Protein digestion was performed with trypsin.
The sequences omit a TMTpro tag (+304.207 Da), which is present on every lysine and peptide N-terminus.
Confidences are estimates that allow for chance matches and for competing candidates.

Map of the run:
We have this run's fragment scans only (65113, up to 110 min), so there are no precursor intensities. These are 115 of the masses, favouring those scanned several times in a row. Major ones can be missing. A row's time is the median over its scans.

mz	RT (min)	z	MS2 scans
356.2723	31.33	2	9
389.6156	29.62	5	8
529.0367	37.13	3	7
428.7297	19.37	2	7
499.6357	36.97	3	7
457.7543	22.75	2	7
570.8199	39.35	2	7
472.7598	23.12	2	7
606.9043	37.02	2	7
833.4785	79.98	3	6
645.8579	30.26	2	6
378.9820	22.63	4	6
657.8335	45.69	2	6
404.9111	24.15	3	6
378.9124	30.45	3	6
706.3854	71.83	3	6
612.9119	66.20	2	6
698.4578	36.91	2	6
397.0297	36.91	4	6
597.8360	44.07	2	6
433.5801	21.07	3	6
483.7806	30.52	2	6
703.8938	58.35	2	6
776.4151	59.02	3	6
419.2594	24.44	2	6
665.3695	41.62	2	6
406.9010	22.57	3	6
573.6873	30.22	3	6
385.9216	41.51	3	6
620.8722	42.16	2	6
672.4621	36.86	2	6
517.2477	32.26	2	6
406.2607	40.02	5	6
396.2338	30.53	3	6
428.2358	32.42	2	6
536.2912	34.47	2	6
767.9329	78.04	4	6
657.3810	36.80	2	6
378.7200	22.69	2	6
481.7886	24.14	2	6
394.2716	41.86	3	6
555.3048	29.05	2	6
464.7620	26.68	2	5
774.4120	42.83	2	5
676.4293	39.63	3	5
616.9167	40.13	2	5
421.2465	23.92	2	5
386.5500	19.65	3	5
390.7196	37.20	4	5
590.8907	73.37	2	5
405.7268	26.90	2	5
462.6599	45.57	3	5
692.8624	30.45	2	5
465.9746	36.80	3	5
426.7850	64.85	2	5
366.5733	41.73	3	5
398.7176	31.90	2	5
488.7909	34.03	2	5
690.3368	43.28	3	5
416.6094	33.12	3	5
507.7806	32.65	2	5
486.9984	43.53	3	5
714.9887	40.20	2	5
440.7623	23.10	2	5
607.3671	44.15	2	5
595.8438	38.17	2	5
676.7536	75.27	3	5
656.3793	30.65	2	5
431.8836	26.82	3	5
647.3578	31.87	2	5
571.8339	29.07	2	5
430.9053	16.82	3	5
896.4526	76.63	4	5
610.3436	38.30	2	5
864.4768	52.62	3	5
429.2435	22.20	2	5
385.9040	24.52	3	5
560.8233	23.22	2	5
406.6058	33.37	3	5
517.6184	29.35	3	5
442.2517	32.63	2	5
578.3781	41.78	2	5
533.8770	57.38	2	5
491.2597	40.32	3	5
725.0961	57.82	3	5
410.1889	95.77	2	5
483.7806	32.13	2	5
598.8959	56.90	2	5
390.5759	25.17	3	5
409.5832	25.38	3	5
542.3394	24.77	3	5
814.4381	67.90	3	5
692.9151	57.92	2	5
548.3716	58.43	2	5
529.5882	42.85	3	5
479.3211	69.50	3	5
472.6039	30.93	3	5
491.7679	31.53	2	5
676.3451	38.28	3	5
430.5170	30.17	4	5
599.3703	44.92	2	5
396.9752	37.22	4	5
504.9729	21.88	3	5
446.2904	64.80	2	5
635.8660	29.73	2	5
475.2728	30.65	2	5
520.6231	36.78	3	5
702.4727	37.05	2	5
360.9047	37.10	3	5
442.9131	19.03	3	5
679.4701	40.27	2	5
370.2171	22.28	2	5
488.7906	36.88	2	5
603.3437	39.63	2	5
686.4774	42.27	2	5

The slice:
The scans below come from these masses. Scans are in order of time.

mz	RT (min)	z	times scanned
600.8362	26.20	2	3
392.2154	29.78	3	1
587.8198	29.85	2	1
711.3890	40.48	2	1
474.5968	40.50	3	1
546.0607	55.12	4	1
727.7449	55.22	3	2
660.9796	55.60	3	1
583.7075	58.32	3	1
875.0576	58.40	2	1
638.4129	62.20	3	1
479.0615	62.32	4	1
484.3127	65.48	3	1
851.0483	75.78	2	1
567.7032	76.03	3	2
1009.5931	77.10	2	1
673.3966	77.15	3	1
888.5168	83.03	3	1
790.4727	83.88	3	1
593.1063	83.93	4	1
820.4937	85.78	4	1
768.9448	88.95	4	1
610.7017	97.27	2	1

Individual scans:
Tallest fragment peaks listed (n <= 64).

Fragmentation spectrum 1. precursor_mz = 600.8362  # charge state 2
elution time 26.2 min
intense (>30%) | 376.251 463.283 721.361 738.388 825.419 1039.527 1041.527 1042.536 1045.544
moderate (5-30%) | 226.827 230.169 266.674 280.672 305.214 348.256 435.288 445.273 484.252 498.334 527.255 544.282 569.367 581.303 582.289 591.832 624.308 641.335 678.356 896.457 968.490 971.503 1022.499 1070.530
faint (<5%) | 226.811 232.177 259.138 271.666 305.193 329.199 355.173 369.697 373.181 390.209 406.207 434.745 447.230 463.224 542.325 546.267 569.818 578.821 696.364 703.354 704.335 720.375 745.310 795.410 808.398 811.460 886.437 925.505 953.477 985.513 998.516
Labelled peaks: 738.39 [y(8)], 463.28 [b(2)], 825.42 [y(9)], 376.25 [b(1)], 721.36 [y(8)-NH3], 624.31 [y(7)-NH3], 348.26 [a(1)], 641.34 [y(7)], 305.21 [intact tag], 445.27 [b(2)-H2O], 544.28 [y(6)], 591.83 [parent-H2O++], 435.29 [a(2)], 527.26 [y(6)-NH3], 808.40 [y(9)-NH3], 369.70 [y(8)++], 925.51 [b(8)], 720.38 [y(8)-H2O], 811.46 [b(6)], 390.21 [y(4)], 542.33 [b(3)-H2O], 373.18 [y(4)-NH3], 447.23 [y(5)], 259.14 [y(2)-NH3], 406.21 [int. PPPGG]
Best hit: ASPPPGGGTR
Confidence: high
Close rivals: none

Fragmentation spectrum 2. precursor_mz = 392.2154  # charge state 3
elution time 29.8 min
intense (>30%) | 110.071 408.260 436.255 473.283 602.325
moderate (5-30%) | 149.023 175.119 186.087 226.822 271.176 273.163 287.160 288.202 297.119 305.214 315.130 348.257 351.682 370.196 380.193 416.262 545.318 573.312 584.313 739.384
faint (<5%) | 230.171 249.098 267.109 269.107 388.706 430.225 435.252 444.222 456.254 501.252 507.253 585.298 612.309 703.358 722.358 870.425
Labelled peaks: 436.26 [b(1)], 110.07 [immonium H], 473.28 [y(4)], 602.33 [y(5)], 408.26 [a(1)], 739.38 [y(6)], 305.21 [intact tag], 370.20 [y(6)++], 287.16 [b(2)++], 175.12 [y(1)], 271.18 [y(2)-NH3], 584.31 [y(5)-H2O], 573.31 [b(2)], 186.09 [int. GQ], 297.12 [int. EGQ-H2O], 351.68 [b(3)++], 315.13 [int. EGQ], 545.32 [a(2)], 288.20 [y(2)], 380.19 [b(4)++], 416.26 [y(3)], 456.25 [y(4)-NH3], 585.30 [y(5)-NH3], 444.22 [b(5)++], 267.11 [int. HE], 722.36 [y(6)-NH3], 249.10 [int. HE-H2O]
Best hit: MHEGQIR
Confidence: low
Close rivals: MHEGQLR (very low)

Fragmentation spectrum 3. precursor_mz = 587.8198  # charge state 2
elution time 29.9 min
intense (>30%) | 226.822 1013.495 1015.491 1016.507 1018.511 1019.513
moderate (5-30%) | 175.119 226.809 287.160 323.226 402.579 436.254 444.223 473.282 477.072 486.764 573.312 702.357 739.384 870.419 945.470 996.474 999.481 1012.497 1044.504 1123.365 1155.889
Labelled peaks: 444.22 [b(5)++], 473.28 [y(4)], 436.25 [b(1)], 175.12 [y(1)], 739.38 [y(6)], 573.31 [b(2)], 702.36 [b(3)], 870.42 [b(5)-NH3]
Best hit: MHEGQIR
Confidence: low
Close rivals: MHEGQLR (very low)

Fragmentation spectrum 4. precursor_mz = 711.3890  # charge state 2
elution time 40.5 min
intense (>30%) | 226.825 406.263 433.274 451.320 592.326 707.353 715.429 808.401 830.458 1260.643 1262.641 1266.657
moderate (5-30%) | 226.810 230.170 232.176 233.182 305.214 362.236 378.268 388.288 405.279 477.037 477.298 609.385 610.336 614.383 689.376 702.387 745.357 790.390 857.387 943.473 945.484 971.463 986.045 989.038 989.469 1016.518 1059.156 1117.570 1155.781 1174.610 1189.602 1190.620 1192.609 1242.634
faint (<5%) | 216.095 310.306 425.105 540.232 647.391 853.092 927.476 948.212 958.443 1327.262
Labelled peaks: 707.35 [b(4)], 451.32 [y(1)], 715.43 [y(3)], 592.33 [b(3)], 830.46 [y(4)], 406.26 [b(1)], 808.40 [b(5)], 971.46 [b(6)], 305.21 [intact tag], 614.38 [y(2)], 1016.52 [y(6)], 477.30 [b(2)], 945.48 [y(5)], 702.39 [parent-H2O++], 943.47 [a(6)], 790.39 [b(5)-H2O], 378.27 [a(1)], 927.48 [y(5)-H2O]
Best hit: TADDTYK
Confidence: high
Close rivals: none

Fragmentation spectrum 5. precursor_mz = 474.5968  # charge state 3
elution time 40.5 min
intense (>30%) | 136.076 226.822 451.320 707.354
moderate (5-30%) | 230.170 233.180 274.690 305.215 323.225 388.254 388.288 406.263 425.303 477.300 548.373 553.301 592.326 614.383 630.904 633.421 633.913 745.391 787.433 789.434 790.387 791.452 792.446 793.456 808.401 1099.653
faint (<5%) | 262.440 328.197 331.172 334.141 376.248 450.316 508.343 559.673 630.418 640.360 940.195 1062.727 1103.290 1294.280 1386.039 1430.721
The same neutral mass as scan 4, in a different charge state and at about the same time. Recurring here: scan 4's b(1), b(2), b(3), b(4), b(5), y(1) and y(2).
Labelled peaks: 451.32 [y(1)], 707.35 [b(4)], 136.08 [immonium Y], 614.38 [y(2)], 592.33 [b(3)], 406.26 [b(1)], 477.30 [b(2)], 305.22 [intact tag], 790.39 [b(5)-H2O], 808.40 [b(5)]
Best hit: TADDTYK
Confidence: high
Close rivals: none

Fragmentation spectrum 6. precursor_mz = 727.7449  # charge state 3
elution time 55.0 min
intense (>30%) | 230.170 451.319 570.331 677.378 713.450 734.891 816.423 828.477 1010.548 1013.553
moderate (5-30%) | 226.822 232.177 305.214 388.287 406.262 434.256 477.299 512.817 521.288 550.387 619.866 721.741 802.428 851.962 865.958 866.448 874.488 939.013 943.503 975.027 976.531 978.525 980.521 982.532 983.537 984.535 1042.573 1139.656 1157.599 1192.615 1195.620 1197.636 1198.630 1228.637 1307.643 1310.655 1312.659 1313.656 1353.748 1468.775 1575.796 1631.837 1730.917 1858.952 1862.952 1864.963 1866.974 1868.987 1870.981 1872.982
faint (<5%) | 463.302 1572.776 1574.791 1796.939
Labelled peaks: 734.89 [b(8)++], 451.32 [y(1)], 570.33 [b(5)++], 713.45 [y(3)], 677.38 [b(7)++], 816.42 [b(9)++], 828.48 [y(4)], 550.39 [y(2)], 1042.57 [y(6)], 865.96 [b(10)++], 434.26 [b(1)], 305.21 [intact tag], 943.50 [y(5)], 874.49 [y(10)++], 721.74 [parent-H2O+++], 1157.60 [y(7)], 1228.64 [y(8)], 1468.78 [b(8)], 619.87 [b(6)++], 1139.66 [b(5)], 477.30 [b(3)++], 1730.92 [b(10)], 512.82 [b(4)++], 1353.75 [b(7)], 521.29 [b(2)], 1631.84 [b(9)], 406.26 [a(1)]
Best hit: ESKADVDDYVK
Confidence: high
Close rivals: none

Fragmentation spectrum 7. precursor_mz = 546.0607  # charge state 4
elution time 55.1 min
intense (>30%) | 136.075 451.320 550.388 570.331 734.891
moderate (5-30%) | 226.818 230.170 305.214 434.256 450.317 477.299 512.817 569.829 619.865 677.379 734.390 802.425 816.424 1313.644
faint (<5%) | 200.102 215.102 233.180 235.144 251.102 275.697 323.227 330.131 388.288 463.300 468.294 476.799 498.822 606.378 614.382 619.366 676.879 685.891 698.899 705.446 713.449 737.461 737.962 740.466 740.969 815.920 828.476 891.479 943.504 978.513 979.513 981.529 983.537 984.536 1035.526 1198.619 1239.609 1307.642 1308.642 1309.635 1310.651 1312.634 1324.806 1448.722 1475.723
Same neutral mass as scan 6, at another charge and at about the same time. Recurring here: scan 6's b(7)++, b(8)++, b(9)++, y(1), y(2), y(3), y(4) and y(5).
Labelled peaks: 451.32 [y(1)], 734.89 [b(8)++], 570.33 [b(5)++], 550.39 [y(2)], 136.08 [immonium Y], 477.30 [b(3)++], 512.82 [b(4)++], 677.38 [b(7)++], 816.42 [b(9)++], 619.87 [b(6)++], 305.21 [intact tag], 434.26 [b(1)], 468.29 [b(3)-H2O++], 713.45 [y(3)], 330.13 [int. DVD], 215.10 [int. DV], 828.48 [y(4)], 275.70 [y(2)++], 943.50 [y(5)]
Best hit: ESKADVDDYVK
Confidence: high
Close rivals: none

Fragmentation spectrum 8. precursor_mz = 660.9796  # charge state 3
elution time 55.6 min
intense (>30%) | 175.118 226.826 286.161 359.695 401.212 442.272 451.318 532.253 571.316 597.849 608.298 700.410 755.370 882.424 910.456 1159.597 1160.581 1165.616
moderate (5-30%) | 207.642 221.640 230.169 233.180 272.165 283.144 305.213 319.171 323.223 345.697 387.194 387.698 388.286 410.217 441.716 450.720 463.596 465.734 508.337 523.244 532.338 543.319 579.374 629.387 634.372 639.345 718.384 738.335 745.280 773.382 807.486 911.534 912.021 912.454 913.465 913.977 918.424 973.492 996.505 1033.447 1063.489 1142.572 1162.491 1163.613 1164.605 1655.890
Labelled peaks: 532.25 [b(6)++], 442.27 [b(1)], 608.30 [y(6)], 755.37 [y(7)], 175.12 [y(1)], 286.16 [b(2)++], 571.32 [b(2)], 401.21 [b(4)-H2O++], 359.70 [b(3)++], 918.42 [y(8)], 221.64 [b(1)++], 305.21 [intact tag], 523.24 [b(6)-H2O++], 319.17 [y(3)], 1033.45 [y(9)], 450.72 [y(8)-H2O++], 465.73 [b(5)-H2O++], 410.22 [b(4)++], 718.38 [b(3)], 543.32 [a(2)], 1162.49 [y(10)], 1063.49 [b(6)], 738.34 [y(7)-NH3]
Best hit: HEFTEDYFSTTGSR
Confidence: high
Close rivals: none

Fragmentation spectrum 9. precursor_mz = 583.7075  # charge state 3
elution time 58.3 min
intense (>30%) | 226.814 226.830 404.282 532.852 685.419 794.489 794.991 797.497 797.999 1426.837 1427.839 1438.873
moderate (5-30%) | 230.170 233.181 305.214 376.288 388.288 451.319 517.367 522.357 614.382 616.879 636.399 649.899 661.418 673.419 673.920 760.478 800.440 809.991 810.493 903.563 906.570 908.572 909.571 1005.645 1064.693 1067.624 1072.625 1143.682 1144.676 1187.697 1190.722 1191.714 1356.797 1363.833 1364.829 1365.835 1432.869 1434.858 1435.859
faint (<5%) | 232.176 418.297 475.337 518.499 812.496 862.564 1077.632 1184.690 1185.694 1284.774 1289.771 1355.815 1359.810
Labelled peaks: 685.42 [y(3)], 404.28 [b(1)], 532.85 [b(4)++], 451.32 [y(1)], 305.21 [intact tag], 522.36 [y(2)], 673.92 [y(6)++ M+1], 800.44 [y(4)], 517.37 [b(2)], 376.29 [a(1)], 673.42 [y(6)++], 616.88 [y(5)++], 649.90 [b(6)++], 614.38 [b(5)++], 661.42 [int. LKD], 1064.69 [b(4)], 475.34 [b(3)++]
Best hit: VLKDYAK
Confidence: high
Close rivals: none

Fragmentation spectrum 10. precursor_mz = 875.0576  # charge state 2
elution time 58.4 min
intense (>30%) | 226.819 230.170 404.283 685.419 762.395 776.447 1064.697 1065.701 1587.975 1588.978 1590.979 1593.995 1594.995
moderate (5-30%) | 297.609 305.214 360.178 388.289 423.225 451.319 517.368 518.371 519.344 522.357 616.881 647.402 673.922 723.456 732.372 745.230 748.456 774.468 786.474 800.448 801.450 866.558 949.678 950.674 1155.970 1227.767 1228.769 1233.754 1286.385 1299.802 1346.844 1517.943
The same neutral mass as scan 9, in a different charge state and at about the same time. The peaks in common include scan 9's b(1), b(2), b(4), y(1), y(2), y(3), y(4) and y(5)++.
Labelled peaks: 1065.70 [b(4) M+1], 1064.70 [b(4)], 404.28 [b(1)], 685.42 [y(3)], 522.36 [y(2)], 305.21 [intact tag], 866.56 [parent-NH3++], 800.45 [y(4)], 451.32 [y(1)], 950.67 [b(3) M+1], 949.68 [b(3)], 1228.77 [b(5) M+1], 1227.77 [b(5)], 517.37 [b(2)], 616.88 [y(5)++]
Best hit: VLKDYAK
Confidence: high
Close rivals: none

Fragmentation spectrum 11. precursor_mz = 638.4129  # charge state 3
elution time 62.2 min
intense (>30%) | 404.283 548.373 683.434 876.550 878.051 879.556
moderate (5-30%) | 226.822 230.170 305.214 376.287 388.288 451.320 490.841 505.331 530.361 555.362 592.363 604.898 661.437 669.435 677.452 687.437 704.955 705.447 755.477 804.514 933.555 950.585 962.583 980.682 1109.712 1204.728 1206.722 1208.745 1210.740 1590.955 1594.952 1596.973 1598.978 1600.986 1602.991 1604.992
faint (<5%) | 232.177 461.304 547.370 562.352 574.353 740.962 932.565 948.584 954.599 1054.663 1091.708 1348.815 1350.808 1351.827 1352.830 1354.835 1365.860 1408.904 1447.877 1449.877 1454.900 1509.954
Labelled peaks: 548.37 [y(2)], 404.28 [b(1)], 683.43 [b(7)++], 705.45 [b(4)], 305.21 [intact tag], 933.56 [b(6)], 804.51 [b(5)], 755.48 [y(8)++], 376.29 [a(1)], 592.36 [b(3)], 505.33 [b(2)], 451.32 [y(1)], 490.84 [y(3)++], 1109.71 [y(4)], 555.36 [y(4)++], 604.90 [y(5)++], 704.96 [y(7)++], 687.44 [b(4)-H2O], 980.68 [y(3)], 677.45 [a(4)], 661.44 [y(6)++], 530.36 [y(2)-H2O], 562.35 [int. EK], 1365.86 [b(7)], 1091.71 [y(4)-H2O], 1509.95 [y(8)], 574.35 [b(3)-H2O], 1408.90 [y(7)]
Best hit: VTSLVEKPK
Confidence: high
Close rivals: none

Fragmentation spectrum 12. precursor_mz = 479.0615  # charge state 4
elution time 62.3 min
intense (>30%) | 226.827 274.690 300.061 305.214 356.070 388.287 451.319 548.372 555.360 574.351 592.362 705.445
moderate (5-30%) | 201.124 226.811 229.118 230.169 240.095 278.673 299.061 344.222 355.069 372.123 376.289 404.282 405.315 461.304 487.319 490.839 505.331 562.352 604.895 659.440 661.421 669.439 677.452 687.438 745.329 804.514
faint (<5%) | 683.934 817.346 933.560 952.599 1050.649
Same neutral mass as scan 11, in a different charge state and at about the same time. Shared peaks include that scan's b(4), b(5), b(6), y(1), y(2), y(3)++, y(4)++ and y(5)++.
Labelled peaks: 548.37 [y(2)], 592.36 [b(3)], 705.45 [b(4)], 305.21 [intact tag], 451.32 [y(1)], 574.35 [b(3)-H2O], 555.36 [y(4)++], 274.69 [y(2)++], 562.35 [int. EK], 490.84 [y(3)++], 404.28 [b(1)], 505.33 [b(2)], 687.44 [b(4)-H2O], 661.42 [int. VEK], 677.45 [a(4)], 804.51 [b(5)], 604.90 [y(5)++], 376.29 [a(1)], 229.12 [int. VE], 201.12 [int. SL], 487.32 [b(2)-H2O], 933.56 [b(6)]
Best hit: VTSLVEKPK
Confidence: high
Close rivals: none

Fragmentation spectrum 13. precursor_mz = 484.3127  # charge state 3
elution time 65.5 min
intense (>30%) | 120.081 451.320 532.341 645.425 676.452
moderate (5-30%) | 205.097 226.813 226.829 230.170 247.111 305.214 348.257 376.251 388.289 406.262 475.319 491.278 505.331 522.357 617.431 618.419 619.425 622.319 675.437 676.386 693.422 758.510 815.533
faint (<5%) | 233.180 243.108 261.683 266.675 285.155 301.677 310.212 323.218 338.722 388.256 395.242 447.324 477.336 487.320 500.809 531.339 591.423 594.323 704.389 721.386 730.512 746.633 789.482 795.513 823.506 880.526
Labelled peaks: 532.34 [b(3)], 645.43 [b(4)], 451.32 [y(1)], 505.33 [y(2)-NH3], 617.43 [a(4)], 522.36 [y(2)], 693.42 [y(4)], 376.25 [b(1)], 475.32 [b(2)], 305.21 [intact tag], 815.53 [b(6)], 758.51 [b(5)], 348.26 [a(1)], 285.16 [int. LGN], 243.11 [int. GNA], 447.32 [a(2)], 789.48 [y(5)-NH3], 261.68 [y(2)++], 730.51 [a(5)], 395.24 [y(5)-NH3++]
Best hit: AVGLLGNAK
Confidence: high
Close rivals: none

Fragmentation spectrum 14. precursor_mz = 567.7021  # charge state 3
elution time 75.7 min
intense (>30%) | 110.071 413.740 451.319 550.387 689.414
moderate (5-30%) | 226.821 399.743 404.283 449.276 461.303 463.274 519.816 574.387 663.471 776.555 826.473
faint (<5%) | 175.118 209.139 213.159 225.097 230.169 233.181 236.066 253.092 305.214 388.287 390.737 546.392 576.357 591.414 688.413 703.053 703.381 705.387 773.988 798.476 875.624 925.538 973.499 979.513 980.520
Labelled peaks: 413.74 [b(5)++], 689.41 [b(4)], 110.07 [immonium H], 451.32 [y(1)], 550.39 [y(2)], 463.27 [b(6)++], 776.56 [y(4)], 663.47 [y(3)], 519.82 [b(7)++], 826.47 [b(5)], 574.39 [b(3)], 461.30 [b(2)], 404.28 [b(1)], 305.21 [intact tag], 225.10 [int. DH-CO], 576.36 [b(8)++], 875.62 [y(5)], 798.48 [a(5)], 546.39 [a(3)], 213.16 [int. VL], 925.54 [b(6)], 253.09 [int. DH]
Best hit: VGLDHVLLVK
Confidence: high
Close rivals: none

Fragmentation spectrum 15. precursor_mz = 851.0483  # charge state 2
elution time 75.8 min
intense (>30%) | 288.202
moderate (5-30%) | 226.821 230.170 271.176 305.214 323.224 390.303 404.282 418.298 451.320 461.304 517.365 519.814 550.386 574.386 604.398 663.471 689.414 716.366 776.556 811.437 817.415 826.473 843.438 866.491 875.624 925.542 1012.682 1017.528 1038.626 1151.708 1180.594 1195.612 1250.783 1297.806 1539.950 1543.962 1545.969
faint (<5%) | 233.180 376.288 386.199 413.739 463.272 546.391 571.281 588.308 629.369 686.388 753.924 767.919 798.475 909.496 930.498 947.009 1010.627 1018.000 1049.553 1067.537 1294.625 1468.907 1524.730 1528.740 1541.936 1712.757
The same neutral mass as scan 14, at another charge and at about the same time. The peaks in common include scan 14's b(6), b(6)++, b(7)++, y(1), y(2), y(3), y(4) and y(5).
Labelled peaks: 451.32 [y(1)], 689.41 [b(4)], 826.47 [b(5)], 925.54 [b(6)], 1038.63 [b(7)], 776.56 [y(4)], 1012.68 [y(6)], 1151.71 [b(8)], 550.39 [y(2)], 663.47 [y(3)], 404.28 [b(1)], 1250.78 [b(9)], 305.21 [intact tag], 875.62 [y(5)], 574.39 [b(3)], 1297.81 [y(9)], 519.81 [b(7)++], 461.30 [b(2)], 798.48 [a(5)], 463.27 [b(6)++], 376.29 [a(1)], 413.74 [b(5)++], 1010.63 [a(7)], 546.39 [a(3)]
Best hit: VGLDHVLLVK
Confidence: high
Close rivals: none

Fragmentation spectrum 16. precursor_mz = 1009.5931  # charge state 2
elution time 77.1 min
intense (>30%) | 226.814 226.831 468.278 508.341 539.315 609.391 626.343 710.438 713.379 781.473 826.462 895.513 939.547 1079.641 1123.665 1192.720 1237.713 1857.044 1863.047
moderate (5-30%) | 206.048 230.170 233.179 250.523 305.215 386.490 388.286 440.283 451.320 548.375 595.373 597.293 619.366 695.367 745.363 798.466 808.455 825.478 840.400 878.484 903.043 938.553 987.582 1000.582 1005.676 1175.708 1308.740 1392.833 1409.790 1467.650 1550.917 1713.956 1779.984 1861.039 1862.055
Labelled peaks: 939.55 [b(6)], 895.51 [y(6)], 826.46 [b(5)], 713.38 [b(4)], 468.28 [b(1)], 710.44 [y(4)], 1079.64 [y(8)], 508.34 [y(2)], 609.39 [y(3)], 781.47 [y(5)], 1192.72 [y(9)], 626.34 [b(3)], 1123.67 [b(8)], 539.32 [b(2)], 1237.71 [b(9)], 1308.74 [b(10)], 451.32 [y(1)], 808.46 [b(5)-H2O], 305.22 [intact tag], 440.28 [a(1)], 1000.58 [parent-H2O++], 695.37 [b(4)-H2O], 1550.92 [y(13)], 1175.71 [y(9)-NH3], 798.47 [a(5)], 1392.83 [y(11)], 878.48 [y(6)-NH3], 1409.79 [b(11)]
Best hit: YASSILALNATTGK
Confidence: high
Close rivals: none

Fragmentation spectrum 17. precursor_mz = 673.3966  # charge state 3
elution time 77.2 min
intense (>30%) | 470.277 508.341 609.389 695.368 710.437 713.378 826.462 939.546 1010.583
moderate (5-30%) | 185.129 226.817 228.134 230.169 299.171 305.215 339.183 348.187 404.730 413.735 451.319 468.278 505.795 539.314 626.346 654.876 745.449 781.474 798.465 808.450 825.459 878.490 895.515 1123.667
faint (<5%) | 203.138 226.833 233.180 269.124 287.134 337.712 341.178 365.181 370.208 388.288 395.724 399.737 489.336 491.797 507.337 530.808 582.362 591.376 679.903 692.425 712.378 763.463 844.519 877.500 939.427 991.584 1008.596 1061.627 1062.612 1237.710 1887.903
Same neutral mass as scan 16, in a different charge state and at about the same time. Recurring here: that scan's b(8), b(9), y(1), y(2), y(3), y(4), y(5) and y(6).
Labelled peaks: 826.46 [b(5)], 508.34 [y(2)], 713.38 [b(4)], 609.39 [y(3)], 710.44 [y(4)], 1010.58 [b(7)], 939.55 [b(6)], 695.37 [b(4)-H2O], 451.32 [y(1)], 808.45 [b(5)-H2O], 781.47 [y(5)], 895.52 [y(6)], 798.47 [a(5)], 626.35 [b(3)], 468.28 [b(1)], 299.17 [int. ALN], 305.22 [intact tag], 539.31 [b(2)], 228.13 [int. LN], 1123.67 [b(8)], 878.49 [y(6)-NH3], 185.13 [int. LA], 877.50 [y(6)-H2O], 692.43 [y(4)-H2O], 763.46 [y(5)-H2O], 370.21 [int. ALNA], 1008.60 [y(7)], 591.38 [y(3)-H2O], 1062.61 [y(8)-NH3], 269.12 [int. NAT-H2O], 1061.63 [y(8)-H2O], 287.13 [int. NAT], 1237.71 [b(9)]
Best hit: YASSILALNATTGK
Confidence: high
Close rivals: none

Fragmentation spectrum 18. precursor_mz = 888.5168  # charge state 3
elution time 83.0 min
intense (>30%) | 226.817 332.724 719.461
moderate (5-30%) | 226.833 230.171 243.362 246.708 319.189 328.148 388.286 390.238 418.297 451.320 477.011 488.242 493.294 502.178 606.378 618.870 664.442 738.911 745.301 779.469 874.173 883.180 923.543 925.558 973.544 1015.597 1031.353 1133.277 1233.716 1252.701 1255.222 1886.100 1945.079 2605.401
Labelled peaks: 719.46 [b(4)], 332.72 [y(3)++], 664.44 [y(3)], 779.47 [y(4)], 606.38 [b(3)], 390.24 [y(4)++], 493.29 [b(2)], 451.32 [y(1)], 1945.08 [y(15)], 1015.60 [y(6)], 328.15 [int. PET]
Best hit: STILPETIGLTFAVHN(deam)GRK
Confidence: fairly high
Close rivals: none

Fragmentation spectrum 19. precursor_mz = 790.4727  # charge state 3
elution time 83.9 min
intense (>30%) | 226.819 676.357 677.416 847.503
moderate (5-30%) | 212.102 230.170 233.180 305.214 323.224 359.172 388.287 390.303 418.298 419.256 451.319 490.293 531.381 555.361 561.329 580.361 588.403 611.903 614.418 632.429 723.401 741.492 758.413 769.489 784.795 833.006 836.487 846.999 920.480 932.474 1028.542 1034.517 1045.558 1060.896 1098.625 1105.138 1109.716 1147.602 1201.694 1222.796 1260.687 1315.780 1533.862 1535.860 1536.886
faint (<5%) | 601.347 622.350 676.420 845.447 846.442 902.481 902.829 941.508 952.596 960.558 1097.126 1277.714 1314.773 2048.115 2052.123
Labelled peaks: 677.42 [y(3)], 676.36 [b(4)], 847.50 [b(10)++ M+1], 847.00 [b(10)++], 451.32 [y(1)], 305.21 [intact tag], 1034.52 [b(7)], 1260.69 [b(9)], 1109.72 [y(4)], 1147.60 [b(8)], 419.26 [b(1)], 920.48 [b(6)], 555.36 [y(4)++], 490.29 [b(2)], 784.80 [parent-NH3+++], 580.36 [y(2)], 561.33 [b(3)], 1222.80 [y(5)], 611.90 [y(5)++], 359.17 [int. IMN]
Best hit: NAADIMNLLKPEK
Confidence: high
Close rivals: none

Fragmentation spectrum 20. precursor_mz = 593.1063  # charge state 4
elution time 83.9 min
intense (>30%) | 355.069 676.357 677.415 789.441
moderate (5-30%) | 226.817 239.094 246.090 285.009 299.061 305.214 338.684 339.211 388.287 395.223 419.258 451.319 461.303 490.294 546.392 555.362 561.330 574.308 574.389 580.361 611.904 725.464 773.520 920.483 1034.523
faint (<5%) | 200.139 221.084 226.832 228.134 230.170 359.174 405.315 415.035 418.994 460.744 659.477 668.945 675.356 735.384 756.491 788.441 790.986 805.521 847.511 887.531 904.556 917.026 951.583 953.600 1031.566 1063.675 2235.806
Same neutral mass as scan 19, at another charge and at about the same time. The peaks in common include that scan's b(4), b(6), b(7), y(1), y(2), y(3), y(4)++ and y(5)++.
Labelled peaks: 676.36 [b(4)], 677.42 [y(3)], 789.44 [b(5)], 305.21 [intact tag], 555.36 [y(4)++], 451.32 [y(1)], 611.90 [y(5)++], 490.29 [b(2)], 546.39 [int. LK], 339.21 [y(3)++], 1034.52 [b(7)], 920.48 [b(6)], 580.36 [y(2)], 725.46 [y(7)++], 561.33 [b(3)], 246.09 [int. MN], 419.26 [b(1)], 773.52 [int. NLLK], 359.17 [int. IMN], 659.48 [int. LLK], 228.13 [int. NL], 790.99 [y(8)++], 200.14 [int. NL-CO]
Best hit: NAADIMNLLKPEK
Confidence: high
Close rivals: none

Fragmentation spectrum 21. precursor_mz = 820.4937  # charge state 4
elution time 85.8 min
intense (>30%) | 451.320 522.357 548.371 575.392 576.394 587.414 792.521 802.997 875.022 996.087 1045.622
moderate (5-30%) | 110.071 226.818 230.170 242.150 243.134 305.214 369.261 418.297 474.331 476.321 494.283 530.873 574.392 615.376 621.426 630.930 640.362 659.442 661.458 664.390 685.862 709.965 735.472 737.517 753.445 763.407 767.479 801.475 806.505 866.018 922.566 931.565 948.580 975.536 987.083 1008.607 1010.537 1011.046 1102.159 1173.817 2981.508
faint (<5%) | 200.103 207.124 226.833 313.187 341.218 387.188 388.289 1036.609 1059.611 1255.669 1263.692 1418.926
Labelled peaks: 522.36 [y(2)], 996.09 [b(14)++], 451.32 [y(1)], 875.02 [b(12)++], 587.41 [b(5)++], 1045.62 [b(15)++], 803.00 [b(10)++], 866.02 [b(12)-H2O++], 709.97 [b(8)++], 530.87 [b(4)++], 735.47 [y(4)], 806.51 [y(5)], 767.48 [b(9)++], 931.57 [b(13)++], 630.93 [b(6)++], 621.43 [y(3)], 737.52 [b(1)], 369.26 [b(1)++], 659.44 [b(7)++], 1102.16 [b(16)++], 922.57 [b(13)-H2O++], 948.58 [y(7)], 305.21 [intact tag], 243.13 [int. LE], 474.33 [b(3)++], 1173.82 [b(5)], 987.08 [b(14)-H2O++], 242.15 [int. IQ], 1036.61 [b(15)-H2O++], 1059.61 [y(8)-NH3], 200.10 [int. QA], 313.19 [int. IQA], 341.22 [int. VIQ], 387.19 [int. GSLE], 1418.93 [b(8)]
Best hit: KPLIISGTN(deam)AGSLEVIQAAANVAK
Confidence: high
Close rivals: none

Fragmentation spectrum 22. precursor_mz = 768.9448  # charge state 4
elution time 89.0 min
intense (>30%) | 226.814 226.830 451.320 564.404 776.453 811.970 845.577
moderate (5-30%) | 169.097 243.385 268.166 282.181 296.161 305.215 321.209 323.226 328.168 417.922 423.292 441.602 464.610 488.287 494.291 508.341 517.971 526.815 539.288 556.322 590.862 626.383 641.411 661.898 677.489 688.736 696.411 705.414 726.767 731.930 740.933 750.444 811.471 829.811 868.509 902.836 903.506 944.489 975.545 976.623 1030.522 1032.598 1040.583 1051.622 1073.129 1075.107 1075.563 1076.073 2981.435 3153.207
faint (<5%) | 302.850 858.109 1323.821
Labelled peaks: 811.97 [b(11)++], 776.45 [b(10)++], 451.32 [y(1)], 845.58 [y(5)], 564.40 [y(2)], 740.93 [b(9)++], 868.51 [b(12)++], 705.41 [b(8)++], 677.49 [y(3)], 696.41 [b(8)-H2O++], 590.86 [b(5)++], 661.90 [b(7)++], 731.93 [b(9)-H2O++], 169.10 [int. PA], 423.29 [y(5)++], 626.38 [b(6)++], 282.18 [int. PAI], 975.55 [b(14)-H2O++], 305.22 [intact tag], 976.62 [y(6)]
Best hit: NKITDAASAAALMTEMPAIIK
Confidence: high
Close rivals: none

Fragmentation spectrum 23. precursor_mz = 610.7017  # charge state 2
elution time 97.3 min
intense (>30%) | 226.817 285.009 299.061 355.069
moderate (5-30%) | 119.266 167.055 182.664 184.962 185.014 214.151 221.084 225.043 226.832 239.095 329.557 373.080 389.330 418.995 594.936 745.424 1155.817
Labelled peaks: no ion series assigned
Best hit: unassigned

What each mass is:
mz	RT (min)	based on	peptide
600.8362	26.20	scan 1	ASPPPGGGTR
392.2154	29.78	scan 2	MHEGQIR (I or L uncertain)
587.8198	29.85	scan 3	MHEGQIR (I or L uncertain)
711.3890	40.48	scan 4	TADDTYK
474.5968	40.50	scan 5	TADDTYK
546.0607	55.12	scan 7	ESKADVDDYVK
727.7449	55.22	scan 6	ESKADVDDYVK
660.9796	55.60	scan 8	HEFTEDYFSTTGSR
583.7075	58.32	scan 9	VLKDYAK
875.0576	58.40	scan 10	VLKDYAK
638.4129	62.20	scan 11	VTSLVEKPK
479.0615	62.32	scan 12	VTSLVEKPK
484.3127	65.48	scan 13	AVGLLGNAK
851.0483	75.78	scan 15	VGLDHVLLVK
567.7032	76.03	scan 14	VGLDHVLLVK
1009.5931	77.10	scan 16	YASSILALNATTGK
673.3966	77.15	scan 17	YASSILALNATTGK
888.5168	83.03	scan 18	STILPETIGLTFAVHN(deam)GRK
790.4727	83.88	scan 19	NAADIMNLLKPEK
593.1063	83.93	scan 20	NAADIMNLLKPEK
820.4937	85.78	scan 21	KPLIISGTN(deam)AGSLEVIQAAANVAK
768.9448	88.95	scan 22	NKITDAASAAALMTEMPAIIK
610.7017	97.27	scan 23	unassigned